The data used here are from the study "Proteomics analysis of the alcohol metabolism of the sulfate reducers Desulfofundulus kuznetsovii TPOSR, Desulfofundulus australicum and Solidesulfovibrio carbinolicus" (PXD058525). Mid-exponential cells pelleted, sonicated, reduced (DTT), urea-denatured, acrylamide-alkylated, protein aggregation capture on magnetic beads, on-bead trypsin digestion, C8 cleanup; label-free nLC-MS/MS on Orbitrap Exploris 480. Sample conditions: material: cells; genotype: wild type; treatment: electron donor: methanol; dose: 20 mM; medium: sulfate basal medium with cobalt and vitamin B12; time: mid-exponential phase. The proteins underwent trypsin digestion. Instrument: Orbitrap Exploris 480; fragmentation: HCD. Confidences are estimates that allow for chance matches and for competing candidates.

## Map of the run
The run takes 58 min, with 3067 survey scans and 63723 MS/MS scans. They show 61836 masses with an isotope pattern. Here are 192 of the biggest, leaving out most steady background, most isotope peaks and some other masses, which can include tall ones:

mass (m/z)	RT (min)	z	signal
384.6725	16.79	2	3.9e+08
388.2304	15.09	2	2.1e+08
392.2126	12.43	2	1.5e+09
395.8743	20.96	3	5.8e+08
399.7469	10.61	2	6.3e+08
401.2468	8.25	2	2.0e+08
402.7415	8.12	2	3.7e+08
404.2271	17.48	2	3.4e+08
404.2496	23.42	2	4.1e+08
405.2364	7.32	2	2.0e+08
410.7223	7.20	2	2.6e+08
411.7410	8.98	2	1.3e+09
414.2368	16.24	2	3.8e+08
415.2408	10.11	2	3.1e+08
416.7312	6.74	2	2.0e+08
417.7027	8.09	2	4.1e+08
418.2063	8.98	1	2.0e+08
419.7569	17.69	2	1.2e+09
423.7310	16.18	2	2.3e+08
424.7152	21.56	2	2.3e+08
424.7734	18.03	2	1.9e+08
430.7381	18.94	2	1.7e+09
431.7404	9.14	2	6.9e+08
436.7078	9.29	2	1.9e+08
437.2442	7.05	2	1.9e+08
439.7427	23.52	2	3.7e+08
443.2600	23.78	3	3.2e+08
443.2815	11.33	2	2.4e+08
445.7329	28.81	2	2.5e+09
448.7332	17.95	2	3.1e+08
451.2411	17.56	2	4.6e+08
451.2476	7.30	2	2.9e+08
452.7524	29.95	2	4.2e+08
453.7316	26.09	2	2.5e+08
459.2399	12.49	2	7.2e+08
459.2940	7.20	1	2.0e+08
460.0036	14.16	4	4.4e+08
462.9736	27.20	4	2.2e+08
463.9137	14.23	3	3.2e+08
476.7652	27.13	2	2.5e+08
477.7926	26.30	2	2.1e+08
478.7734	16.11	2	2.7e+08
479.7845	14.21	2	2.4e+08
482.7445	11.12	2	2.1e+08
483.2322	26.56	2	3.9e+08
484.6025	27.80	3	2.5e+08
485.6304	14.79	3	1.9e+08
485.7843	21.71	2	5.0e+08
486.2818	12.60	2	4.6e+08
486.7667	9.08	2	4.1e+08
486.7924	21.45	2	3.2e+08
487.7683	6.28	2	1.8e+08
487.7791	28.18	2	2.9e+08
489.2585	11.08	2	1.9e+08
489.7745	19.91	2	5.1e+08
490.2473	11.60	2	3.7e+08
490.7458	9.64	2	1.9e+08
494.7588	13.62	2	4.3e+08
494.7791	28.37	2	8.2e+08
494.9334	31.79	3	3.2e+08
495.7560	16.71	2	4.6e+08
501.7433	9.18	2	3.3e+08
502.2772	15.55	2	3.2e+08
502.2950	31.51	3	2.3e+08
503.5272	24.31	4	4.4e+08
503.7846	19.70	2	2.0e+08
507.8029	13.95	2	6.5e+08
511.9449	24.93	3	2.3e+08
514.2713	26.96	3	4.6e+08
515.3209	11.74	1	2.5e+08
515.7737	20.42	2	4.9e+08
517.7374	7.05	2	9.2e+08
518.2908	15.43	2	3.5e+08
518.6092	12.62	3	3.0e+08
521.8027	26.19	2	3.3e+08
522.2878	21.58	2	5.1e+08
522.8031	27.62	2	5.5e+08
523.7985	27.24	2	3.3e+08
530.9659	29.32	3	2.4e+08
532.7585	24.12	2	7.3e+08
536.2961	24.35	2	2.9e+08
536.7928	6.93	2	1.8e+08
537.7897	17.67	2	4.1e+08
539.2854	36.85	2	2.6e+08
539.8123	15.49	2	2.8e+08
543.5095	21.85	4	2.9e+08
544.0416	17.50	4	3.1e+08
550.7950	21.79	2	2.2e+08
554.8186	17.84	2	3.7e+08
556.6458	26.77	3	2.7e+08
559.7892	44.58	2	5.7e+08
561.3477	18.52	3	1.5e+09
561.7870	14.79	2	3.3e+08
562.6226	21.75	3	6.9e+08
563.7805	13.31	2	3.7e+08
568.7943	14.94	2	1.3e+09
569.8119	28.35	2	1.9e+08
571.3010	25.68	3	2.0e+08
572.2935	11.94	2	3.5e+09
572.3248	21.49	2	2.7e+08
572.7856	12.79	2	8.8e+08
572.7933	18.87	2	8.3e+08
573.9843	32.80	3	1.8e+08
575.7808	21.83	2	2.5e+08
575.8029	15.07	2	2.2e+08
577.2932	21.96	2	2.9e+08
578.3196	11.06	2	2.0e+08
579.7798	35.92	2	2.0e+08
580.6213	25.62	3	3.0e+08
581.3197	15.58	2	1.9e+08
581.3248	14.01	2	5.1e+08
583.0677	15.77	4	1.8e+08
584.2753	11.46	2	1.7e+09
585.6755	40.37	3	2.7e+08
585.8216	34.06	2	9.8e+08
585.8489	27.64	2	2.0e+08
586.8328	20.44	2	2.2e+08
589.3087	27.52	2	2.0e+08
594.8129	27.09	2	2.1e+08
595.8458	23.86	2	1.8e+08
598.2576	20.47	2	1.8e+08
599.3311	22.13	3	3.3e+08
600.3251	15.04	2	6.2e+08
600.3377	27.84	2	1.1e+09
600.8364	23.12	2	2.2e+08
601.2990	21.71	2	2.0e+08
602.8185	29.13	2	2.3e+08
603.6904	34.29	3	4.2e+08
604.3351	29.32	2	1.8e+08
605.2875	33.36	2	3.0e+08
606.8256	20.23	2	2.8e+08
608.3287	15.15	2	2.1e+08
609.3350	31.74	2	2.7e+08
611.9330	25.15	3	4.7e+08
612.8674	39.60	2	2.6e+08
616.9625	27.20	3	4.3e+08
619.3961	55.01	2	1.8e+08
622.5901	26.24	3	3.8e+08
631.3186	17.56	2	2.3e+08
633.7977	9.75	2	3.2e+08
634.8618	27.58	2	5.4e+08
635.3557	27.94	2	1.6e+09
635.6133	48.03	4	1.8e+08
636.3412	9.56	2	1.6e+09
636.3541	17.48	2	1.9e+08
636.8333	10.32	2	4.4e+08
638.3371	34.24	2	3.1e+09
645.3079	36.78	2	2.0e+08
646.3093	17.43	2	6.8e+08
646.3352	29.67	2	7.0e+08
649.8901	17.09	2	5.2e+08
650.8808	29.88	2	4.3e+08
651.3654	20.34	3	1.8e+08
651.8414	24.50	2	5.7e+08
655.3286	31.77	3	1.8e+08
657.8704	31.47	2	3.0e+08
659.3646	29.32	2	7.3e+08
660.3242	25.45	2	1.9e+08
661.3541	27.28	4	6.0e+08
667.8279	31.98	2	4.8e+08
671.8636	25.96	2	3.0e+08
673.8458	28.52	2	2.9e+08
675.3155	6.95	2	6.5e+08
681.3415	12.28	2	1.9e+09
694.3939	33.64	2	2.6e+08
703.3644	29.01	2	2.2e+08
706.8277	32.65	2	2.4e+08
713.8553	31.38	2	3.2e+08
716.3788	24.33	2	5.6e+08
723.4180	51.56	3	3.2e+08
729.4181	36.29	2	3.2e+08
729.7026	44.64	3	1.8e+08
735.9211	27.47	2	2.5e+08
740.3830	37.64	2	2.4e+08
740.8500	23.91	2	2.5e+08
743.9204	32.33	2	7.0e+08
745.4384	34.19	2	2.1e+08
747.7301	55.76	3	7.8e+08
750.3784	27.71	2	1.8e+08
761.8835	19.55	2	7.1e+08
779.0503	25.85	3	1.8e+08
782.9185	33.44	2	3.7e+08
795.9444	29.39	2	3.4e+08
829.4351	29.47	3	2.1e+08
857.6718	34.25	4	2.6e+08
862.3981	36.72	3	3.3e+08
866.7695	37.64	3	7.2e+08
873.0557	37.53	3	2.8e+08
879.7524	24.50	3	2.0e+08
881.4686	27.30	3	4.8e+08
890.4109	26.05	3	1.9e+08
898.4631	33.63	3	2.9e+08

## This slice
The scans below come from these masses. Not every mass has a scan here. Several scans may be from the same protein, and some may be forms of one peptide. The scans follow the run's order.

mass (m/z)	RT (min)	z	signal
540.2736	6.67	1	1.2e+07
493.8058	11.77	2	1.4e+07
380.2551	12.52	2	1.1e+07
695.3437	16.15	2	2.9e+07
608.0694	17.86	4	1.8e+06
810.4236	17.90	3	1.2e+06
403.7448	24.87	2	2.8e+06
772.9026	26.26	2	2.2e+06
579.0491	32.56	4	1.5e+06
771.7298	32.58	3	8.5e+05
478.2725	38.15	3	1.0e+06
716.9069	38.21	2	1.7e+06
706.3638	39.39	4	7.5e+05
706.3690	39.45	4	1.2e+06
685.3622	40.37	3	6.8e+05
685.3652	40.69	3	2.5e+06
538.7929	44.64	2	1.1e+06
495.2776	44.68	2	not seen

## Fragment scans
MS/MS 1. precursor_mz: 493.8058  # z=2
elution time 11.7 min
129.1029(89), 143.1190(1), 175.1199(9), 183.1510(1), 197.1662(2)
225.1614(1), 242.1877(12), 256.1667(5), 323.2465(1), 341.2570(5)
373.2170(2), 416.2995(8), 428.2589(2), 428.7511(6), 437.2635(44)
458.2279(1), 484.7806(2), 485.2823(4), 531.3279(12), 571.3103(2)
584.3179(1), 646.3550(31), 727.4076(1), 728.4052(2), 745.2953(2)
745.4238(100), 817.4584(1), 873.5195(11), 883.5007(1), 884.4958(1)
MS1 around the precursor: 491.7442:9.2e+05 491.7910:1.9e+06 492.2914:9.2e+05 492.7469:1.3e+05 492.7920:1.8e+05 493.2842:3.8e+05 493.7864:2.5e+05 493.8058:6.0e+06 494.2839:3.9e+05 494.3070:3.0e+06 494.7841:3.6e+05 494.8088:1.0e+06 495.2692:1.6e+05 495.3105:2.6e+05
Fragment annotation:
| m/z | ion |
|---|---|
| 175.1199 | y1 +R |
| 416.2995 | y3 +LK |
| 531.3279 | y4 +D |
| 646.3550 | y5 +D |
| 745.4238 | y6 +V |
| 373.2170 | y6++ |
| 873.5195 | y7 +K |
| 437.2635 | y7++ |
| 242.1877 | b2 +IK |
| 341.2570 | b3 +V |
| 571.3103 | b5 +DD |
| 727.4076 | y6-H2O |
| 428.2589 | y7-H2O++ |
| 428.7511 | y7-NH3++ |
| 225.1614 | b2-NH3 |
| 323.2465 | b3-H2O |
| 458.2279 | int KVDD |
Plausible peptides:
1. IKVDDLKR 99%

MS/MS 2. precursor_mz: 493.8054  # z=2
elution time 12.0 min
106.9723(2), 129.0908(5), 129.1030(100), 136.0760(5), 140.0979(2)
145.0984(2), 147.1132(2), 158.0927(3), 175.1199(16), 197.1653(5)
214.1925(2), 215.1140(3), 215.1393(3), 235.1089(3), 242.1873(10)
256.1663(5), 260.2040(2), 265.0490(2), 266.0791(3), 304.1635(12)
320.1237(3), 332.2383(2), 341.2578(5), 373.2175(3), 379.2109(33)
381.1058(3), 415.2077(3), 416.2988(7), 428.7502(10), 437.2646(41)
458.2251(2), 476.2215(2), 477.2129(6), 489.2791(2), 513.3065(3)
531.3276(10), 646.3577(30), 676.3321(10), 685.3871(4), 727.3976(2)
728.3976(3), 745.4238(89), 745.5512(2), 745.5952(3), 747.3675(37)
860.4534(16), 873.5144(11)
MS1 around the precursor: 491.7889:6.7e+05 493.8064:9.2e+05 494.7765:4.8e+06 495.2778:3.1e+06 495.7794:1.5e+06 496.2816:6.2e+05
The same precursor as scan 1 and at about the same time. Recurring here: that scan's y1, y3, y4, y5, y6, y6++, y7 and y7++.
Fragment annotation:
| m/z | ion |
|---|---|
| 175.1199 | y1 +R |
| 416.2988 | y3 +LK |
| 531.3276 | y4 +D |
| 646.3577 | y5 +D |
| 745.4238 | y6 +V |
| 373.2175 | y6++ |
| 873.5144 | y7 +K |
| 437.2646 | y7++ |
| 242.1873 | b2 +IK |
| 341.2578 | b3 +V |
| 158.0927 | y1-NH3 |
| 728.3976 | y6-NH3 |
| 428.7502 | y7-NH3++ |
| 214.1925 | a2 |
| 458.2251 | int KVDD |
Plausible peptides:
1. IKVDDLKR 99%
Apparently also in the isolation window: KIAGLSDER, 2+, precursor 494.78. Ions: y2 304.1635, y6 676.3321, b7 685.3871, y7 747.3675, y8 860.4534

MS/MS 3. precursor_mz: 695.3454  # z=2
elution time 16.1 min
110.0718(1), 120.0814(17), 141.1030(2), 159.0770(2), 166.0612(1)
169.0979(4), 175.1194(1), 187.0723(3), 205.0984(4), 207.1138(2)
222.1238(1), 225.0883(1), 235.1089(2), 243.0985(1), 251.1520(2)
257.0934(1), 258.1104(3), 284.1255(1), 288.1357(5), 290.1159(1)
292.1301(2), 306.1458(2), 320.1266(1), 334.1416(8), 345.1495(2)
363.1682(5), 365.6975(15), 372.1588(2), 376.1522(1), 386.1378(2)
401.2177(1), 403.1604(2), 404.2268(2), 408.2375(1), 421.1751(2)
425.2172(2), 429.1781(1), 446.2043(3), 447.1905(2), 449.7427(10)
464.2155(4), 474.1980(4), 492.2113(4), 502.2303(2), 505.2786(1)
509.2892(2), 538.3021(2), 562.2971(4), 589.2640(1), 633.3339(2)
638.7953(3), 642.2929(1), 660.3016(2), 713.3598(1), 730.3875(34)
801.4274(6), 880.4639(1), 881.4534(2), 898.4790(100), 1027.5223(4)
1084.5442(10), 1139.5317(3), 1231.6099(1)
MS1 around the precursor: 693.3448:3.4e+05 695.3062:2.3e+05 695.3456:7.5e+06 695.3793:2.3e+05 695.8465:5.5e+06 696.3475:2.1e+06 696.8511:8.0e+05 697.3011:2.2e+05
Fragment annotation:
| m/z | ion |
|---|---|
| 175.1194 | y1 +R |
| 404.2268 | y4 +GTA |
| 505.2786 | y5 +T |
| 562.2971 | y6 +G |
| 633.3339 | y7 +A |
| 730.3875 | y8 +P |
| 365.6975 | y8++ |
| 801.4274 | y9 +A |
| 401.2177 | y9++ |
| 898.4790 | y10 +P |
| 449.7427 | y10++ |
| 1027.5223 | y11 +E |
| 1084.5442 | y12 +G |
| 1231.6099 | y13 +F |
| 159.0770 | b2 +AS |
| 306.1458 | b3 +F |
| 363.1682 | b4 +G |
| 492.2113 | b5 +E |
| 589.2640 | b6 +P |
| 660.3016 | b7 +A |
| 713.3598 | y8-NH3 |
| 880.4639 | y10-H2O |
| 881.4534 | y10-NH3 |
| 288.1357 | b3-H2O |
| 474.1980 | b5-H2O |
| 642.2929 | b7-H2O |
| 464.2155 | a5 |
| 141.1030 | int PA-CO |
| 169.0979 | int PA |
| 187.0723 | int GE |
| 205.0984 | int FG |
| 207.1138 | int SF-CO |
| 235.1089 | int SF |
| 284.1255 | int GEP |
| 292.1301 | int SFG |
| 334.1416 | int FGE |
| 421.1751 | int SFGE |
| 120.0814 | imm F |
Plausible peptides:
1. ASFGEPAPAGTGTAR 99%

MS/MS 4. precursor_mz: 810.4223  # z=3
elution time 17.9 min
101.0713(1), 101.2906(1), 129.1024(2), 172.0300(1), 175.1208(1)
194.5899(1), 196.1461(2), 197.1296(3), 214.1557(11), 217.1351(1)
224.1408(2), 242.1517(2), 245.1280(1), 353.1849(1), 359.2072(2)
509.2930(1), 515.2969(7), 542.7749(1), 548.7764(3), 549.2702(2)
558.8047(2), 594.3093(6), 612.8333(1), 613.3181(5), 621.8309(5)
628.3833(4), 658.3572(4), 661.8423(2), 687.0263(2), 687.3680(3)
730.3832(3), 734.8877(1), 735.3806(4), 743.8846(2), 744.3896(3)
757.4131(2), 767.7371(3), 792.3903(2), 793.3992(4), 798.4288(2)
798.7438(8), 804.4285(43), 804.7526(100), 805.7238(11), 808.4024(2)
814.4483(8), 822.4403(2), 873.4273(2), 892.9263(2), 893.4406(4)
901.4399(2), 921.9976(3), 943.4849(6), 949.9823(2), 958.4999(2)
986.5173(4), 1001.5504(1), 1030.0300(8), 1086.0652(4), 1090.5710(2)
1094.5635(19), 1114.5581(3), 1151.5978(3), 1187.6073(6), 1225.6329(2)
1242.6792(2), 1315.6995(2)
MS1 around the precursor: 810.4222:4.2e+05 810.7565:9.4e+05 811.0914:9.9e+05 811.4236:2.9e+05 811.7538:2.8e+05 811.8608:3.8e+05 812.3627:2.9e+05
Fragment annotation:
| m/z | ion |
|---|---|
| 175.1208 | y1 +R |
| 359.2072 | y3 +SP |
| 515.2969 | y5 +GV |
| 628.3833 | y6 +I |
| 757.4131 | y7 +E |
| 814.4483 | y8 +G |
| 943.4849 | y9 +E |
| 1090.5710 | y10 +F |
| 1187.6073 | y11 +P |
| 594.3093 | y11++ |
| 1315.6995 | y12 +K |
| 658.3572 | y12++ |
| 744.3896 | y14++ +GD |
| 822.4403 | y15++ +R |
| 921.9976 | y17++ +AK |
| 986.5173 | y18++ +E |
| 1030.0300 | y19++ +S |
| 687.0263 | y19+++ |
| 1094.5635 | y20++ +E |
| 767.7371 | y21+++ +I |
| 242.1517 | b2 +QI |
| 1114.5581 | b10 |
| 621.8309 | b11++ +K |
| 743.8846 | b13++ +PF |
| 808.4024 | b14++ +E |
| 901.4399 | b16++ +GE |
| 1086.0652 | y20-NH3++ |
| 224.1408 | b2-H2O |
| 353.1849 | b3-H2O |
| 548.7764 | b10-H2O++ |
| 549.2702 | b10-NH3++ |
| 1225.6329 | b11-NH3 |
| 612.8333 | b11-H2O++ |
| 613.3181 | b11-NH3++ |
| 661.8423 | b12-NH3++ |
| 734.8877 | b13-H2O++ |
| 735.3806 | b13-NH3++ |
| 892.9263 | b16-NH3++ |
| 101.0713 | a1 |
| 214.1557 | a2 |
| 804.4285 | parent-H2O+++ |
| 804.7526 | parent-NH3+++ |
| 217.1351 | int PF-CO |
| 245.1280 | int PF |
Plausible peptides:
1. QIESEAKRGDKPFEGEIGVSPR 99%

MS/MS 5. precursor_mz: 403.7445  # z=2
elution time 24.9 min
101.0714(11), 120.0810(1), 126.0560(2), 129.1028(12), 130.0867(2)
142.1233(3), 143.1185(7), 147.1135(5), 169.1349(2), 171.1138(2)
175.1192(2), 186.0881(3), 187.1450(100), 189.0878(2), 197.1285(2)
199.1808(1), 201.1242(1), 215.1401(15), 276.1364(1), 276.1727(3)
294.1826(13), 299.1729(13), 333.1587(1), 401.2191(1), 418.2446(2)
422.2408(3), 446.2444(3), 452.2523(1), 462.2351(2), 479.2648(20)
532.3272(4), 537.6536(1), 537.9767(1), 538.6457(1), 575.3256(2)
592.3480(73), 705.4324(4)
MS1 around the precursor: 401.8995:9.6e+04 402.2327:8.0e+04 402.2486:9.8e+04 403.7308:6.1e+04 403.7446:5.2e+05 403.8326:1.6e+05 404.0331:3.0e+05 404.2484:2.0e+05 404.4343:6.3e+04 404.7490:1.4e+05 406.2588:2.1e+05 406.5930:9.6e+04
Fragment annotation:
| m/z | ion |
|---|---|
| 147.1135 | y1 +K |
| 294.1826 | y2 +F |
| 422.2408 | y3 +Q |
| 479.2648 | y4 +G |
| 592.3480 | y5 +L |
| 705.4324 | y6 +I |
| 215.1401 | b2 +TI |
| 129.1028 | y1-H2O |
| 130.0867 | y1-NH3 |
| 276.1727 | y2-H2O |
| 462.2351 | y4-NH3 |
| 575.3256 | y5-NH3 |
| 197.1285 | b2-H2O |
| 187.1450 | a2 |
| 143.1185 | int LG-CO |
| 171.1138 | int LG |
| 186.0881 | int GQ |
| 276.1364 | int QF |
| 299.1729 | int LGQ |
| 333.1587 | int GQF |
| 446.2444 | int LGQF |
| 101.0714 | imm Q |
| 120.0810 | imm F |
Plausible peptides:
1. TILGQFK 99%

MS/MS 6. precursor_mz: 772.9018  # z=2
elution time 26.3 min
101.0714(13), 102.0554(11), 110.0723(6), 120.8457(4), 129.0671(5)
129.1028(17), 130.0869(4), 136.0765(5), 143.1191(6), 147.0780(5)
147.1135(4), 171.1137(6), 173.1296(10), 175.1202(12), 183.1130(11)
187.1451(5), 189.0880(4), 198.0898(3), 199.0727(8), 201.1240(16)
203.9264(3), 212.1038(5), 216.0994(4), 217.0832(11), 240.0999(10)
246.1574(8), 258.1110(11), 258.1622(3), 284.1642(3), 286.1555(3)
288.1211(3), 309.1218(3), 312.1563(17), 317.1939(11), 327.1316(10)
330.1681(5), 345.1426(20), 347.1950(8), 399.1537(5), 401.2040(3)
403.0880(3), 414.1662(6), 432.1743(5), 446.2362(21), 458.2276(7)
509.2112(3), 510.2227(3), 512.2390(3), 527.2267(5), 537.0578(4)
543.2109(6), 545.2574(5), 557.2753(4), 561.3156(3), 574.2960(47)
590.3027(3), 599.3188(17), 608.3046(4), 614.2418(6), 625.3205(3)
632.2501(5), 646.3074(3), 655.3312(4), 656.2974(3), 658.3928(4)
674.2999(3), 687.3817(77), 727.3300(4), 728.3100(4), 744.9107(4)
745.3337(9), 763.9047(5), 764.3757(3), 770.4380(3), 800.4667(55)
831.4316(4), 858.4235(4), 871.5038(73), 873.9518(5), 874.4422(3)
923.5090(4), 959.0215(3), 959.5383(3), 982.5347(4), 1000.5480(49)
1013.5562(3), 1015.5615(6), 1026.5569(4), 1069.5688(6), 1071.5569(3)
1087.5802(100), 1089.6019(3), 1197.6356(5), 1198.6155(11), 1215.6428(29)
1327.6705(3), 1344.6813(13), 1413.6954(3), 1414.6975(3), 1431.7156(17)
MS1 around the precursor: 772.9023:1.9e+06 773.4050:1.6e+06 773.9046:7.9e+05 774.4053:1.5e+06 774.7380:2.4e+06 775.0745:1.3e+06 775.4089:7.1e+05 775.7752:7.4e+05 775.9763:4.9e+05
Fragment annotation:
| m/z | ion |
|---|---|
| 175.1202 | y1 +R |
| 246.1574 | y2 +A |
| 317.1939 | y3 +A |
| 446.2362 | y4 +E |
| 574.2960 | y5 +Q |
| 687.3817 | y6 +L |
| 800.4667 | y7 +L |
| 871.5038 | y8 +A |
| 1000.5480 | y9 +E |
| 1087.5802 | y10 +S |
| 1215.6428 | y11 +Q |
| 1344.6813 | y12 +E |
| 1431.7156 | y13 +S |
| 201.1240 | b2 +IS |
| 330.1681 | b3 +E |
| 458.2276 | b4 +Q |
| 545.2574 | b5 +S |
| 674.2999 | b6 +E |
| 745.3337 | b7 +A |
| 858.4235 | b8 +L |
| 557.2753 | y5-NH3 |
| 982.5347 | y9-H2O |
| 1069.5688 | y10-H2O |
| 1197.6356 | y11-H2O |
| 1198.6155 | y11-NH3 |
| 599.3188 | y11-H2O++ |
| 1413.6954 | y13-H2O |
| 1414.6975 | y13-NH3 |
| 183.1130 | b2-H2O |
| 312.1563 | b3-H2O |
| 656.2974 | b6-H2O |
| 727.3300 | b7-H2O |
| 728.3100 | b7-NH3 |
| 173.1296 | a2 |
| 646.3074 | a6 |
| 763.9047 | parent-H2O++ |
| 189.0880 | int SE-CO |
| 198.0898 | int QS-H2O |
| 199.0727 | int SE-H2O |
| 216.0994 | int QS |
| 217.0832 | int SE |
| 240.0999 | int EQ-H2O |
| 258.1110 | int EQ |
| 288.1211 | int SEA |
| 327.1316 | int SEQ-H2O |
| 345.1426 | int SEQ |
| 401.2040 | int SEAL |
| 432.1743 | int SEQS |
| 101.0714 | imm Q |
| 102.0554 | imm E |
Plausible peptides:
1. ISEQSEALLQEAAR 99%

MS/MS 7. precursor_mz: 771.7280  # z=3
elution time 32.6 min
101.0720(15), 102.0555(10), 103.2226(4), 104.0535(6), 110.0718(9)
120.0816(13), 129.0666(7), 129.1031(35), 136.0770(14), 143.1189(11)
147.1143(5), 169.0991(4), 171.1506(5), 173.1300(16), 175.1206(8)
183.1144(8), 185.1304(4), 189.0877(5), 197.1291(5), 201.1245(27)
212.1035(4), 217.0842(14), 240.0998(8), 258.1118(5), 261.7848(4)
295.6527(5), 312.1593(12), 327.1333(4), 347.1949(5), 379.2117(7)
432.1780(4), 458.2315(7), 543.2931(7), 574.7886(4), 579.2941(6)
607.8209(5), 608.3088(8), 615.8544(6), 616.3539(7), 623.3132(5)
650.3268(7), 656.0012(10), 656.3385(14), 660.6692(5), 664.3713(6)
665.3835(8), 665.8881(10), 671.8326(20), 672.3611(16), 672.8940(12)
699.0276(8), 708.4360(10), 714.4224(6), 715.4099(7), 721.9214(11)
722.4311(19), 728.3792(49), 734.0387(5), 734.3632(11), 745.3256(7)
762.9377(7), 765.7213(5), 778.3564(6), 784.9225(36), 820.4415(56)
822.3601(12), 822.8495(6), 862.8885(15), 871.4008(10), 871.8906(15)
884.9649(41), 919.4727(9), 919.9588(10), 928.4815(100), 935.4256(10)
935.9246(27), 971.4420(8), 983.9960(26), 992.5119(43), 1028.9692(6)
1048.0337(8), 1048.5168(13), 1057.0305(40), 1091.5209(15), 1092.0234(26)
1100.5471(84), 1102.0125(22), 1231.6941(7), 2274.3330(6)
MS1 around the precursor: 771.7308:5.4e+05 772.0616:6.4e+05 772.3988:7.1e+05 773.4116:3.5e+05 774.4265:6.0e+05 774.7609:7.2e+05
Compared with scan 6, the neutral mass is about 768.37 Da heavier. The peaks in common include that scan's b2, b4 and y1.
Fragment annotation:
| m/z | ion |
|---|---|
| 175.1206 | y1 +R |
| 379.2117 | y3 +FG |
| 579.2941 | y5 +AE |
| 650.3268 | y6 +A |
| 543.2931 | y10++ |
| 671.8326 | y12++ +QE |
| 728.3792 | y13++ +L |
| 784.9225 | y14++ +L |
| 820.4415 | y15++ +A |
| 884.9649 | y16++ +E |
| 928.4815 | y17++ +S |
| 992.5119 | y18++ +Q |
| 1057.0305 | y19++ +E |
| 1100.5471 | y20++ +S |
| 734.0387 | y20+++ |
| 201.1245 | b2 +IS |
| 458.2315 | b4 +EQ |
| 919.4727 | y17-H2O++ |
| 919.9588 | y17-NH3++ |
| 983.9960 | y18-NH3++ |
| 1048.0337 | y19-H2O++ |
| 1048.5168 | y19-NH3++ |
| 1092.0234 | y20-NH3++ |
| 183.1144 | b2-H2O |
| 312.1593 | b3-H2O |
| 173.1300 | a2 |
| 765.7213 | parent-H2O+++ |
| 185.1304 | int AL |
| 189.0877 | int SE-CO |
| 217.0842 | int SE |
| 240.0998 | int EQ-H2O |
| 258.1118 | int EQ |
| 432.1780 | int SEQS |
| 101.0720 | imm Q |
| 102.0555 | imm E |
| 110.0718 | imm H |
| 120.0816 | imm F |
Plausible peptides:
1. ISEQSEALLQEAARHAAEFGR 99%

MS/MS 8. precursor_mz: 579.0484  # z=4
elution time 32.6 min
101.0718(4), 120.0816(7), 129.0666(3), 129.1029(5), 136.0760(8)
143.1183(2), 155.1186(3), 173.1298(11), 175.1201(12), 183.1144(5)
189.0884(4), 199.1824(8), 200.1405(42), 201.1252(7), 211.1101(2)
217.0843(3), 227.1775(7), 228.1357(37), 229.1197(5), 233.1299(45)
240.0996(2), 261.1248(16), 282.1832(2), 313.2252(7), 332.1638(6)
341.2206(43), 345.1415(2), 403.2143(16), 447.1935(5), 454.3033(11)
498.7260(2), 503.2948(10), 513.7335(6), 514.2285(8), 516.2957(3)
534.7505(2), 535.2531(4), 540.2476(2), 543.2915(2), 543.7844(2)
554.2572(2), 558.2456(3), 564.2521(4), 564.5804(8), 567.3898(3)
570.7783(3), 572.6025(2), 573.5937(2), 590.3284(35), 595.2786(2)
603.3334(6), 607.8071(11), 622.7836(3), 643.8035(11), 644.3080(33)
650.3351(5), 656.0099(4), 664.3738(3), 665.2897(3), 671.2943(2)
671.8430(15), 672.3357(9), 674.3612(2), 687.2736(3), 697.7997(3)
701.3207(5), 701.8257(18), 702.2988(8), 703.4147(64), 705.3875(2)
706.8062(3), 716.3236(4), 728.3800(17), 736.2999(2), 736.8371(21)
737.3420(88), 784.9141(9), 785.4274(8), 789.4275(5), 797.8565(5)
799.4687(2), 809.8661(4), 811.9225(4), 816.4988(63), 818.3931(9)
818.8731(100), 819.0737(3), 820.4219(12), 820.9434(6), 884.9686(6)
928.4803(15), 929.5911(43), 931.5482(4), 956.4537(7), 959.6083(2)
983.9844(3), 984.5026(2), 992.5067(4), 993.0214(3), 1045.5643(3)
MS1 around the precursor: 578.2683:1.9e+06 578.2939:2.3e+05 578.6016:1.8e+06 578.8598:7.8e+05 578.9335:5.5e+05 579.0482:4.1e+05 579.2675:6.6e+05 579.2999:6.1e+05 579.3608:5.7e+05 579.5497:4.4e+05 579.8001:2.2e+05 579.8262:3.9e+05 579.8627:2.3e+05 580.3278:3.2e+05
The same neutral mass as scan 7, in a different charge state and at about the same time. Shared peaks include scan 7's y6, y10++, y12++, y13++, y14++, y16++, y17++ and y18++.
Fragment annotation:
| m/z | ion |
|---|---|
| 175.1201 | y1 +R |
| 650.3351 | y6 |
| 543.2915 | y10++ |
| 607.8071 | y11++ +E |
| 671.8430 | y12++ +Q |
| 728.3800 | y13++ +L |
| 784.9141 | y14++ +L |
| 820.4219 | y15++ +A |
| 884.9686 | y16++ +E |
| 928.4803 | y17++ +S |
| 992.5067 | y18++ +Q |
| 201.1252 | b2 +IS |
| 811.9225 | y15-NH3++ |
| 983.9844 | y18-NH3++ |
| 183.1144 | b2-H2O |
| 173.1298 | a2 |
| 101.0718 | imm Q |
| 120.0816 | imm F |
Plausible peptides:
1. ISEQSEALLQEAARHAAEFGR 90%
Apparently also in the isolation window: NLLILSSQIR, 2+, precursor 578.86. Ions: b2 228.1357, b3 341.2206, b4 454.3033, y4 503.2948, b5 567.3898, y5 590.3284, y6 703.4147, y7 816.4988

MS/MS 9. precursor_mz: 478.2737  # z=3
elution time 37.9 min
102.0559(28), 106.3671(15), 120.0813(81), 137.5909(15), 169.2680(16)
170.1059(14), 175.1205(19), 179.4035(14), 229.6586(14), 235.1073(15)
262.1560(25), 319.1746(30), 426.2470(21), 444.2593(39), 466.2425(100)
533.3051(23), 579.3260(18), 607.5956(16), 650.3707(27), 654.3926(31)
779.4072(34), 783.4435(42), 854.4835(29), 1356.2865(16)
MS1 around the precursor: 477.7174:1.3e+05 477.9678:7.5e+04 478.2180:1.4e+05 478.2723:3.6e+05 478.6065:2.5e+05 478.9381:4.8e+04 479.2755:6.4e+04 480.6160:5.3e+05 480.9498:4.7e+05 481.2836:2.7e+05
Fragment annotation:
| m/z | ion |
|---|---|
| 175.1205 | y1 +R |
| 262.1560 | y2 +S |
| 319.1746 | y3 +G |
| 466.2425 | y4 +F |
| 579.3260 | y5 +L |
| 650.3707 | y6 +A |
| 779.4072 | y7 +E |
| 444.2593 | b4 |
| 654.3926 | b6 +PL |
| 783.4435 | b7 +E |
| 854.4835 | b8 +A |
| 426.2470 | b4-H2O |
| 102.0559 | imm E |
| 120.0813 | imm F |
Plausible peptides:
1. RTVSPLEALFGSR 99%

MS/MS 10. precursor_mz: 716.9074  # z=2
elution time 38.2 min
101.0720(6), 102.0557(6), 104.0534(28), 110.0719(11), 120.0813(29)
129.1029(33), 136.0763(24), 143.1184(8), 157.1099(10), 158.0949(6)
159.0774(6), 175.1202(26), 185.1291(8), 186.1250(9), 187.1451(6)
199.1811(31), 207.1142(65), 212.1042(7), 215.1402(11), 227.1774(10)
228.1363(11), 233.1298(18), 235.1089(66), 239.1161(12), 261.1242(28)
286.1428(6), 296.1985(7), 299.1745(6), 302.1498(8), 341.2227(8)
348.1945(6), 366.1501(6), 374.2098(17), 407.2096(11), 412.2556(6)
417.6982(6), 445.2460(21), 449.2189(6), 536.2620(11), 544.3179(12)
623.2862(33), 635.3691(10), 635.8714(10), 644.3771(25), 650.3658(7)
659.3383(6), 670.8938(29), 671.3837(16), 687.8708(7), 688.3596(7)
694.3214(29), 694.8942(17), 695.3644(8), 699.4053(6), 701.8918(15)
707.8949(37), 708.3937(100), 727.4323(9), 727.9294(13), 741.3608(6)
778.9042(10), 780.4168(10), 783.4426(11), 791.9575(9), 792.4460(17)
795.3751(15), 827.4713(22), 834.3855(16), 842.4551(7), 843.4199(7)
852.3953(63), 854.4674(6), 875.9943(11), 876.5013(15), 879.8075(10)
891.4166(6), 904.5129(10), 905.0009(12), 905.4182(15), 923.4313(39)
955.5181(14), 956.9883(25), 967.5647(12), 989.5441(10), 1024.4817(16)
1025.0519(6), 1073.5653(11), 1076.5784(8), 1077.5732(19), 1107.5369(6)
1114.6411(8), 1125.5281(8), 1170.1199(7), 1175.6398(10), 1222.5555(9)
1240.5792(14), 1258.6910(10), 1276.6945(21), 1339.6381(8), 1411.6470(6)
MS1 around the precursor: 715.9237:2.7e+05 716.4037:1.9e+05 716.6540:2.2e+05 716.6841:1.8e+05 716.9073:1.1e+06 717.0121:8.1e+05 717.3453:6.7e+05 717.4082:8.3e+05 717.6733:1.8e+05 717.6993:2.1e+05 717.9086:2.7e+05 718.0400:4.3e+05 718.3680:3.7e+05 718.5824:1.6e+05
The same neutral mass as scan 9, at another charge and at about the same time. The peaks in common include scan 9's b7, b8, y1 and y6.
Fragment annotation:
| m/z | ion |
|---|---|
| 175.1202 | y1 +R |
| 650.3658 | y6 |
| 989.5441 | y9 +PLE |
| 1076.5784 | y10 +S |
| 1175.6398 | y11 +V |
| 1276.6945 | y12 +T |
| 783.4426 | b7 |
| 854.4674 | b8 +A |
| 967.5647 | b9 +L |
| 1114.6411 | b10 +F |
| 1258.6910 | b12 +GS |
| 157.1099 | y1-H2O |
| 158.0949 | y1-NH3 |
| 302.1498 | y3-NH3 |
| 449.2189 | y4-NH3 |
| 707.8949 | parent-H2O++ |
| 708.3937 | parent-NH3++ |
| 671.3837 | int PLEALF |
| 102.0557 | imm E |
| 120.0813 | imm F |
Plausible peptides:
1. RTVSPLEALFGSR 99%
Apparently also in the isolation window: SFMPYLAVNTTAGTASEMTR, 3+, precursor 716.68. Ions: b2 235.1089, b3 366.1501, y3 407.2096, y5 623.2862, y6 694.3214, y7 795.3751, y8 852.3953, y9 923.4313, y10 1024.4817, y11 1125.5281

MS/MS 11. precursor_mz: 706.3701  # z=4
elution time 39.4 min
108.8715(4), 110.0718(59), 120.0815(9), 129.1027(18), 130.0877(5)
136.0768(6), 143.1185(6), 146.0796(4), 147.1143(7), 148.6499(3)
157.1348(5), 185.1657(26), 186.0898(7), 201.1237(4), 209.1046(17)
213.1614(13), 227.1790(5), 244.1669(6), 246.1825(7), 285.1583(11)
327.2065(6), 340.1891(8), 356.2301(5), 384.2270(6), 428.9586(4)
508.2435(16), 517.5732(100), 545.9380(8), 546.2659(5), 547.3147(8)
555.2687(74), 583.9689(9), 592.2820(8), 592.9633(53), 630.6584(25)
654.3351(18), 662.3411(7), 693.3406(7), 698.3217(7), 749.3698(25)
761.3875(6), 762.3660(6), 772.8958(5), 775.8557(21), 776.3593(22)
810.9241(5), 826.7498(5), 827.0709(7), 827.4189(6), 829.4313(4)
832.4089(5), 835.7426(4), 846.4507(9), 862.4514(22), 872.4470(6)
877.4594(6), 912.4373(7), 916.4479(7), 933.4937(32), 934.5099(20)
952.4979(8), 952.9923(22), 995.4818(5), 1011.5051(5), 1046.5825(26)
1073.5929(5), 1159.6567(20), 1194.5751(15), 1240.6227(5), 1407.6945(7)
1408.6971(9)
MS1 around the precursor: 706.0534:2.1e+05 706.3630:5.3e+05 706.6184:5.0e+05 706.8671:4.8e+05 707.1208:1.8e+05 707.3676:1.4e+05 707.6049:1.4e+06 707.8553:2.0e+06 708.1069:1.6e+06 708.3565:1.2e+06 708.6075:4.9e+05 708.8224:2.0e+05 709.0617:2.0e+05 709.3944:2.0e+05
Fragment annotation:
| m/z | ion |
|---|---|
| 147.1143 | y1 +K |
| 246.1825 | y2 +V |
| 547.3147 | y5 +SDV |
| 662.3411 | y6 +D |
| 749.3698 | y7 +S |
| 862.4514 | y8 +L |
| 933.4937 | y9 +A |
| 1046.5825 | y10 +L |
| 1159.6567 | y11 +L |
| 209.1046 | b2 +HA |
| 592.2820 | b11++ |
| 775.8557 | b14++ +TEH |
| 517.5732 | b14+++ |
| 832.4089 | b15++ +L |
| 555.2687 | b15+++ |
| 592.9633 | b16+++ +L |
| 630.6584 | b17+++ +L |
| 654.3351 | b18+++ +A |
| 826.7498 | b23+++ |
| 129.1027 | y1-H2O |
| 130.0877 | y1-NH3 |
| 698.3217 | b13-H2O++ |
| 201.1237 | int LS |
| 110.0718 | imm H |
| 120.0815 | imm F |
| 776.3593 | b14++ iso1 |
Plausible peptides:
1. HAAEFGRAEVDTEHLLLALSDSDVVK 99%
Apparently also in the isolation window: IVGGVAVINVGAATETEMKEK, 3+, precursor 706.05. Ions: b2 213.1614, b4 327.2065, y8 995.4818, y11 1194.5751, y13 1407.6945

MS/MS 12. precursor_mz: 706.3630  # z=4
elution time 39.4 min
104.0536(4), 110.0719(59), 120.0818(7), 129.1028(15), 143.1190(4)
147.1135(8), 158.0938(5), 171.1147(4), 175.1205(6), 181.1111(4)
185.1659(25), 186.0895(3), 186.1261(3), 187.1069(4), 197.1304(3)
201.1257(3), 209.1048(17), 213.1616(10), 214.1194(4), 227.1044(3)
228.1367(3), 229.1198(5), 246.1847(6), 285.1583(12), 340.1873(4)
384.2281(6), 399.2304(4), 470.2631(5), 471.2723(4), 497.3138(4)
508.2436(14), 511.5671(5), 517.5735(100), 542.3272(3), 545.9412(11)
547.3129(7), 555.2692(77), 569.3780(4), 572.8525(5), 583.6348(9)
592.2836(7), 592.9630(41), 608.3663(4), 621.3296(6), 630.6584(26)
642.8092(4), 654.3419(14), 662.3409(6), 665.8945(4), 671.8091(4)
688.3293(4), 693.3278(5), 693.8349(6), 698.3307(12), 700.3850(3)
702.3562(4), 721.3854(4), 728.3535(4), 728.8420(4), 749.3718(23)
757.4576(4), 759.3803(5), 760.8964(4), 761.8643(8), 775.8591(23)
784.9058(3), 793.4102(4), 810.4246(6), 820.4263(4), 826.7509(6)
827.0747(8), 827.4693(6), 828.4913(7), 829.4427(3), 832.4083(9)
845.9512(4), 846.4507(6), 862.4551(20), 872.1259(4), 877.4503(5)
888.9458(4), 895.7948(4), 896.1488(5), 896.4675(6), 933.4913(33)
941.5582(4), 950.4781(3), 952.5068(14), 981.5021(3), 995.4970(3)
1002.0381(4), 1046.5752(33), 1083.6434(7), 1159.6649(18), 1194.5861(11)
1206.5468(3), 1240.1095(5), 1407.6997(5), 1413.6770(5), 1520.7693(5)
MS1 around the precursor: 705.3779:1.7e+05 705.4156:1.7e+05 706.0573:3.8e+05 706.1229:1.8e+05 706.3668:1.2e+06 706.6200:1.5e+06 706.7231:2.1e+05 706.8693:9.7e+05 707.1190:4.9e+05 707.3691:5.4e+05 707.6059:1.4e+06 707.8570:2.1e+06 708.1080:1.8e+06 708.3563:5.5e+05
Same precursor as scan 11 and at about the same time. Shared peaks include that scan's y2, y5, y6, y7, y8, y9, y10 and y11.
Fragment annotation:
| m/z | ion |
|---|---|
| 147.1135 | y1 +K |
| 246.1847 | y2 +V |
| 547.3129 | y5 +SDV |
| 662.3409 | y6 +D |
| 749.3718 | y7 +S |
| 862.4551 | y8 +L |
| 933.4913 | y9 +A |
| 1046.5752 | y10 +L |
| 1159.6649 | y11 +L |
| 872.1259 | y24+++ |
| 895.7948 | y25+++ +A |
| 209.1048 | b2 +HA |
| 592.2836 | b11++ |
| 642.8092 | b12++ +T |
| 775.8591 | b14++ +EH |
| 517.5735 | b14+++ |
| 832.4083 | b15++ +L |
| 555.2692 | b15+++ |
| 888.9458 | b16++ +L |
| 592.9630 | b16+++ |
| 630.6584 | b17+++ +L |
| 654.3419 | b18+++ +A |
| 759.3803 | b21+++ +LSD |
| 826.7509 | b23+++ +SD |
| 129.1028 | y1-H2O |
| 698.3307 | b13-H2O++ |
| 181.1111 | a2 |
| 201.1257 | int LS |
| 229.1198 | int EV |
| 110.0719 | imm H |
| 120.0818 | imm F |
Plausible peptides:
1. HAAEFGRAEVDTEHLLLALSDSDVVK 90%

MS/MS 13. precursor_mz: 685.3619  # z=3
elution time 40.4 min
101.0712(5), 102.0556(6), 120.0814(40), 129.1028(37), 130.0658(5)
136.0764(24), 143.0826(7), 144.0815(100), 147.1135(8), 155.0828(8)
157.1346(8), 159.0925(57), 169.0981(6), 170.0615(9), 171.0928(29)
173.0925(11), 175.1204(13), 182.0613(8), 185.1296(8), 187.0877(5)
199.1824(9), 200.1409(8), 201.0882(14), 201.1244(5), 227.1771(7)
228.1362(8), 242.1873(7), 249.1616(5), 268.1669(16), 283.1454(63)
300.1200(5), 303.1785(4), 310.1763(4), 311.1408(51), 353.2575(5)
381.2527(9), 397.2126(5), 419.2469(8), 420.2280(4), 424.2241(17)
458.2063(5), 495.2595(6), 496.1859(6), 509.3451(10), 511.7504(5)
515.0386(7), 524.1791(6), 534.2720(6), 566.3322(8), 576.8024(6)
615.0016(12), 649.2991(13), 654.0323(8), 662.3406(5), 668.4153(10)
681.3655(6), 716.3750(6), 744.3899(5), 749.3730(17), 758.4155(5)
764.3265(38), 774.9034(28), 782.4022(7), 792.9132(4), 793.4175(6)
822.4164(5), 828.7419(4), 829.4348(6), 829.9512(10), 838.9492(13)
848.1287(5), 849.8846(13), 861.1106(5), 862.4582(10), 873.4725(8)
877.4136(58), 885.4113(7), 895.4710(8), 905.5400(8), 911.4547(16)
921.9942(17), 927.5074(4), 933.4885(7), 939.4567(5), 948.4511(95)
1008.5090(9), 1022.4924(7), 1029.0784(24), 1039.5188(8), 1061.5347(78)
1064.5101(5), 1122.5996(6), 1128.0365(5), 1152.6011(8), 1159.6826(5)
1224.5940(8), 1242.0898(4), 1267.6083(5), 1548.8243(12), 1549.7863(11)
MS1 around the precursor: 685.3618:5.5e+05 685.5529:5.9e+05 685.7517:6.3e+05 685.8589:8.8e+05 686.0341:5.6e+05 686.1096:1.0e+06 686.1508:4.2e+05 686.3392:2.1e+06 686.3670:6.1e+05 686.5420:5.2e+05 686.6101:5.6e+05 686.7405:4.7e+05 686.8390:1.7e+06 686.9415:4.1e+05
Compared with scan 12, the neutral mass is about 768.36 Da lighter. Recurring here: that scan's y1, y6, y7, y8 and y9.
Fragment annotation:
| m/z | ion |
|---|---|
| 147.1135 | y1 +K |
| 662.3406 | y6 |
| 749.3730 | y7 +S |
| 862.4582 | y8 +L |
| 933.4885 | y9 +A |
| 927.5074 | y17++ |
| 201.0882 | b2 +AE |
| 1008.5090 | b9 |
| 129.1028 | y1-H2O |
| 764.3265 | b7-H2O |
| 877.4136 | b8-H2O |
| 173.0925 | a2 |
| 102.0556 | imm E |
Plausible peptides:
1. AEVDTEHLLLALSDSDVVK 90%

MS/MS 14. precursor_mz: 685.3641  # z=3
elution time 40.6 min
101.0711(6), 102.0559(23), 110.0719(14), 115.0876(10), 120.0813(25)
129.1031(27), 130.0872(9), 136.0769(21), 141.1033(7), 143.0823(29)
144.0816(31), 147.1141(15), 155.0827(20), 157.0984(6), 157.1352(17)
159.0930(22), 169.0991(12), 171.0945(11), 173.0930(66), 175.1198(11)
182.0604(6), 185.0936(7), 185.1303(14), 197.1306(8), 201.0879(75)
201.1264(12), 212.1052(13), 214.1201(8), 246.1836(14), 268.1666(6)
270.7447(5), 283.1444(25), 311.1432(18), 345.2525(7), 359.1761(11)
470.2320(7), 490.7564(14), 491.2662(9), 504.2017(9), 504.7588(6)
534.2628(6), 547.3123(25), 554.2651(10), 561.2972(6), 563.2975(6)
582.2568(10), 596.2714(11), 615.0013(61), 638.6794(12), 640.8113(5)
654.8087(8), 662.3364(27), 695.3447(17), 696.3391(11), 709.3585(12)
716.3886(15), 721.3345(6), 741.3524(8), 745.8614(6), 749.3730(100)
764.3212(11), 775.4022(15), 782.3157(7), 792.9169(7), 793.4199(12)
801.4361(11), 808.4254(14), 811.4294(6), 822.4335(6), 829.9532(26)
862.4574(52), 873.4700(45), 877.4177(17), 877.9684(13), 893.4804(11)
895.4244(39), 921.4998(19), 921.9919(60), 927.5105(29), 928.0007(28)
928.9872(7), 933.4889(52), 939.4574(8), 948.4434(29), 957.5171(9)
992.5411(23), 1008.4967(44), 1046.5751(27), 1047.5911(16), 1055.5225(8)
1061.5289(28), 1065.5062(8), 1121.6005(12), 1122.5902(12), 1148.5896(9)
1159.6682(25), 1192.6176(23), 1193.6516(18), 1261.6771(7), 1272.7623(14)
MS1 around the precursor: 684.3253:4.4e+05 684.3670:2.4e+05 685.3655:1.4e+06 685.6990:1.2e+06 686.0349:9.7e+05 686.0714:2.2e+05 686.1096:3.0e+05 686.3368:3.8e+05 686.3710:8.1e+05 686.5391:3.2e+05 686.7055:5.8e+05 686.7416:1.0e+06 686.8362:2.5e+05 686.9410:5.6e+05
Same precursor as scan 13 and at about the same time. Recurring here: scan 13's b2, b9, y1, y6, y7, y8, y9 and y17++.
Fragment annotation:
| m/z | ion |
|---|---|
| 147.1141 | y1 +K |
| 246.1836 | y2 +V |
| 345.2525 | y3 +V |
| 547.3123 | y5 +SD |
| 662.3364 | y6 +D |
| 749.3730 | y7 +S |
| 862.4574 | y8 +L |
| 933.4889 | y9 +A |
| 1046.5751 | y10 +L |
| 1159.6682 | y11 +L |
| 1272.7623 | y12 +L |
| 877.9684 | y16++ |
| 927.5105 | y17++ +V |
| 201.0879 | b2 +AE |
| 895.4244 | b8 |
| 1008.4967 | b9 +L |
| 504.7588 | b9++ |
| 1121.6005 | b10 +L |
| 561.2972 | b10++ |
| 1192.6176 | b11 +A |
| 129.1031 | y1-H2O |
| 130.0872 | y1-NH3 |
| 764.3212 | b7-H2O |
| 877.4177 | b8-H2O |
| 173.0930 | a2 |
| 102.0559 | imm E |
| 110.0719 | imm H |
Plausible peptides:
1. AEVDTEHLLLALSDSDVVK 99%

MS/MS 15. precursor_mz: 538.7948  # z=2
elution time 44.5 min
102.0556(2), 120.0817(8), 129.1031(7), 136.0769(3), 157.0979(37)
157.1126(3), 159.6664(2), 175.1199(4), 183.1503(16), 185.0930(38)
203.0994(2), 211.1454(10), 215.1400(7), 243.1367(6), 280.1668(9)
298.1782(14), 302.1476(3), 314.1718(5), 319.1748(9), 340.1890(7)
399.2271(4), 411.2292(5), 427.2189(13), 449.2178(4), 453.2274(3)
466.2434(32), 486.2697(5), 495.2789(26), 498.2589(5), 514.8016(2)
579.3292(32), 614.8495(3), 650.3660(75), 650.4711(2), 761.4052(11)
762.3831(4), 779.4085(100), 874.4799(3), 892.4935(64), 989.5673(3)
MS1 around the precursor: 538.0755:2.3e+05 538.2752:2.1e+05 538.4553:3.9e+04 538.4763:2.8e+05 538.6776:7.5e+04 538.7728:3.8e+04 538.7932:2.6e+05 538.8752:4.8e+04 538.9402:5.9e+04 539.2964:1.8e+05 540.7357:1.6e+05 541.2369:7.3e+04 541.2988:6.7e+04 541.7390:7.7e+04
Against scan 9, this peptide measures about 356.22 Da lighter. Shared peaks include that scan's y1, y3, y4, y5, y6 and y7. Shifted by that mass: scan 9's b7 to 427.2189 (b4 here), b8 to 498.2589 (b5 here).
Fragment annotation:
| m/z | ion |
|---|---|
| 175.1199 | y1 +R |
| 319.1748 | y3 +GS |
| 466.2434 | y4 +F |
| 579.3292 | y5 +L |
| 650.3660 | y6 +A |
| 779.4085 | y7 +E |
| 892.4935 | y8 +L |
| 495.2789 | y9++ +P |
| 185.0930 | b2 +SP |
| 298.1782 | b3 +L |
| 427.2189 | b4 +E |
| 498.2589 | b5 +A |
| 302.1476 | y3-NH3 |
| 449.2178 | y4-NH3 |
| 761.4052 | y7-H2O |
| 762.3831 | y7-NH3 |
| 874.4799 | y8-H2O |
| 486.2697 | y9-H2O++ |
| 280.1668 | b3-H2O |
| 157.0979 | a2 |
| 399.2271 | a4 |
| 183.1503 | int PL-CO |
| 211.1454 | int PL |
| 215.1400 | int LE-CO |
| 243.1367 | int LE |
| 314.1718 | int LEA |
| 340.1890 | int PLE |
| 411.2292 | int PLEA |
| 102.0556 | imm E |
| 120.0817 | imm F |
Plausible peptides:
1. SPLEALFGSR 99%

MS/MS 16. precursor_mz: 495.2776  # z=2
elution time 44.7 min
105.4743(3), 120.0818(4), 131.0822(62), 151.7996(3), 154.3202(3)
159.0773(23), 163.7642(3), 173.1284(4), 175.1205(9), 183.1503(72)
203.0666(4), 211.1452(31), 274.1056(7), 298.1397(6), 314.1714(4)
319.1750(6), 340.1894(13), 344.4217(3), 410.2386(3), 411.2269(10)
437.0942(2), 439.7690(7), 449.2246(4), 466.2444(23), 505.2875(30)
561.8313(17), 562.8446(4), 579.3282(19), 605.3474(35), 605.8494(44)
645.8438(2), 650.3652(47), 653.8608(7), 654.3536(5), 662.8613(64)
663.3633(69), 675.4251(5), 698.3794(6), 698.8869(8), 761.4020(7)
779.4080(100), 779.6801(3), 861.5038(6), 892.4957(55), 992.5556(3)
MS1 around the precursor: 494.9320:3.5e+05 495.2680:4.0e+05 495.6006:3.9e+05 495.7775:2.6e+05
Compared with scan 15, the neutral mass is about 87.03 Da lighter. The peaks in common include that scan's y1, y3, y4, y5, y6, y7 and y8. Moved by the same mass: scan 15's b3 to 211.1452 (b2 here), b4 to 340.1894 (b3 here), b5 to 411.2269 (b4 here).
Fragment annotation:
| m/z | ion |
|---|---|
| 175.1205 | y1 +R |
| 319.1750 | y3 +GS |
| 466.2444 | y4 +F |
| 579.3282 | y5 +L |
| 650.3652 | y6 +A |
| 779.4080 | y7 +E |
| 892.4957 | y8 +L |
| 211.1452 | b2 +PL |
| 340.1894 | b3 +E |
| 411.2269 | b4 +A |
| 761.4020 | y7-H2O |
| 183.1503 | a2 |
| 314.1714 | int LEA |
| 120.0818 | imm F |
Plausible peptides:
1. PLEALFGSR 99%

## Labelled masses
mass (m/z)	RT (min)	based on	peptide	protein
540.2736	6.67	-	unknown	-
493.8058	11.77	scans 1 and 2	IKVDDLKR	Clp protease ClpC (A0A4P6HI48)
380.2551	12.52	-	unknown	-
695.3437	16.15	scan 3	ASFGEPAPAGTGTAR	Clp protease ClpC (A0A4P6HI48)
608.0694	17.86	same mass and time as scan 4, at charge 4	QIESEAKRGDKPFEGEIGVSPR	Clp protease ClpC (A0A4P6HI48)
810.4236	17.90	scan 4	QIESEAKRGDKPFEGEIGVSPR	Clp protease ClpC (A0A4P6HI48)
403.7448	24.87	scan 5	TILGQFK	Clp protease ClpC (A0A4P6HI48)
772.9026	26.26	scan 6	ISEQSEALLQEAAR	Clp protease ClpC (A0A4P6HI48)
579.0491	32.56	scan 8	ISEQSEALLQEAARHAAEFGR	Clp protease ClpC (A0A4P6HI48)
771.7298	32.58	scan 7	ISEQSEALLQEAARHAAEFGR	Clp protease ClpC (A0A4P6HI48)
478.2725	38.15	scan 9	RTVSPLEALFGSR	Clp protease ClpC (A0A4P6HI48)
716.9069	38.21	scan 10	RTVSPLEALFGSR	Clp protease ClpC (A0A4P6HI48)
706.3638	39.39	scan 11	HAAEFGRAEVDTEHLLLALSDSDVVK	Clp protease ClpC (A0A4P6HI48)
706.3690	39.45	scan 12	HAAEFGRAEVDTEHLLLALSDSDVVK	Clp protease ClpC (A0A4P6HI48)
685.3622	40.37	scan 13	AEVDTEHLLLALSDSDVVK	Clp protease ClpC (A0A4P6HI48)
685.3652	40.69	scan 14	AEVDTEHLLLALSDSDVVK	Clp protease ClpC (A0A4P6HI48)
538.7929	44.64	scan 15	SPLEALFGSR	Clp protease ClpC (A0A4P6HI48)
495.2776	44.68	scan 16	PLEALFGSR	Clp protease ClpC (A0A4P6HI48)

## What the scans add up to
- Scans 1, 2, 3, 4, 5, 6, 7, 8, 9, 10, 11, 12, 13, 14, 15 and 16: 11 peptides of Clp protease ClpC (C3Y92_06035, A0A4P6HI48, Solidesulfovibrio carbinolicus). These scans cover residues 44-56, 88-102 and 112-188 of its 949 residues.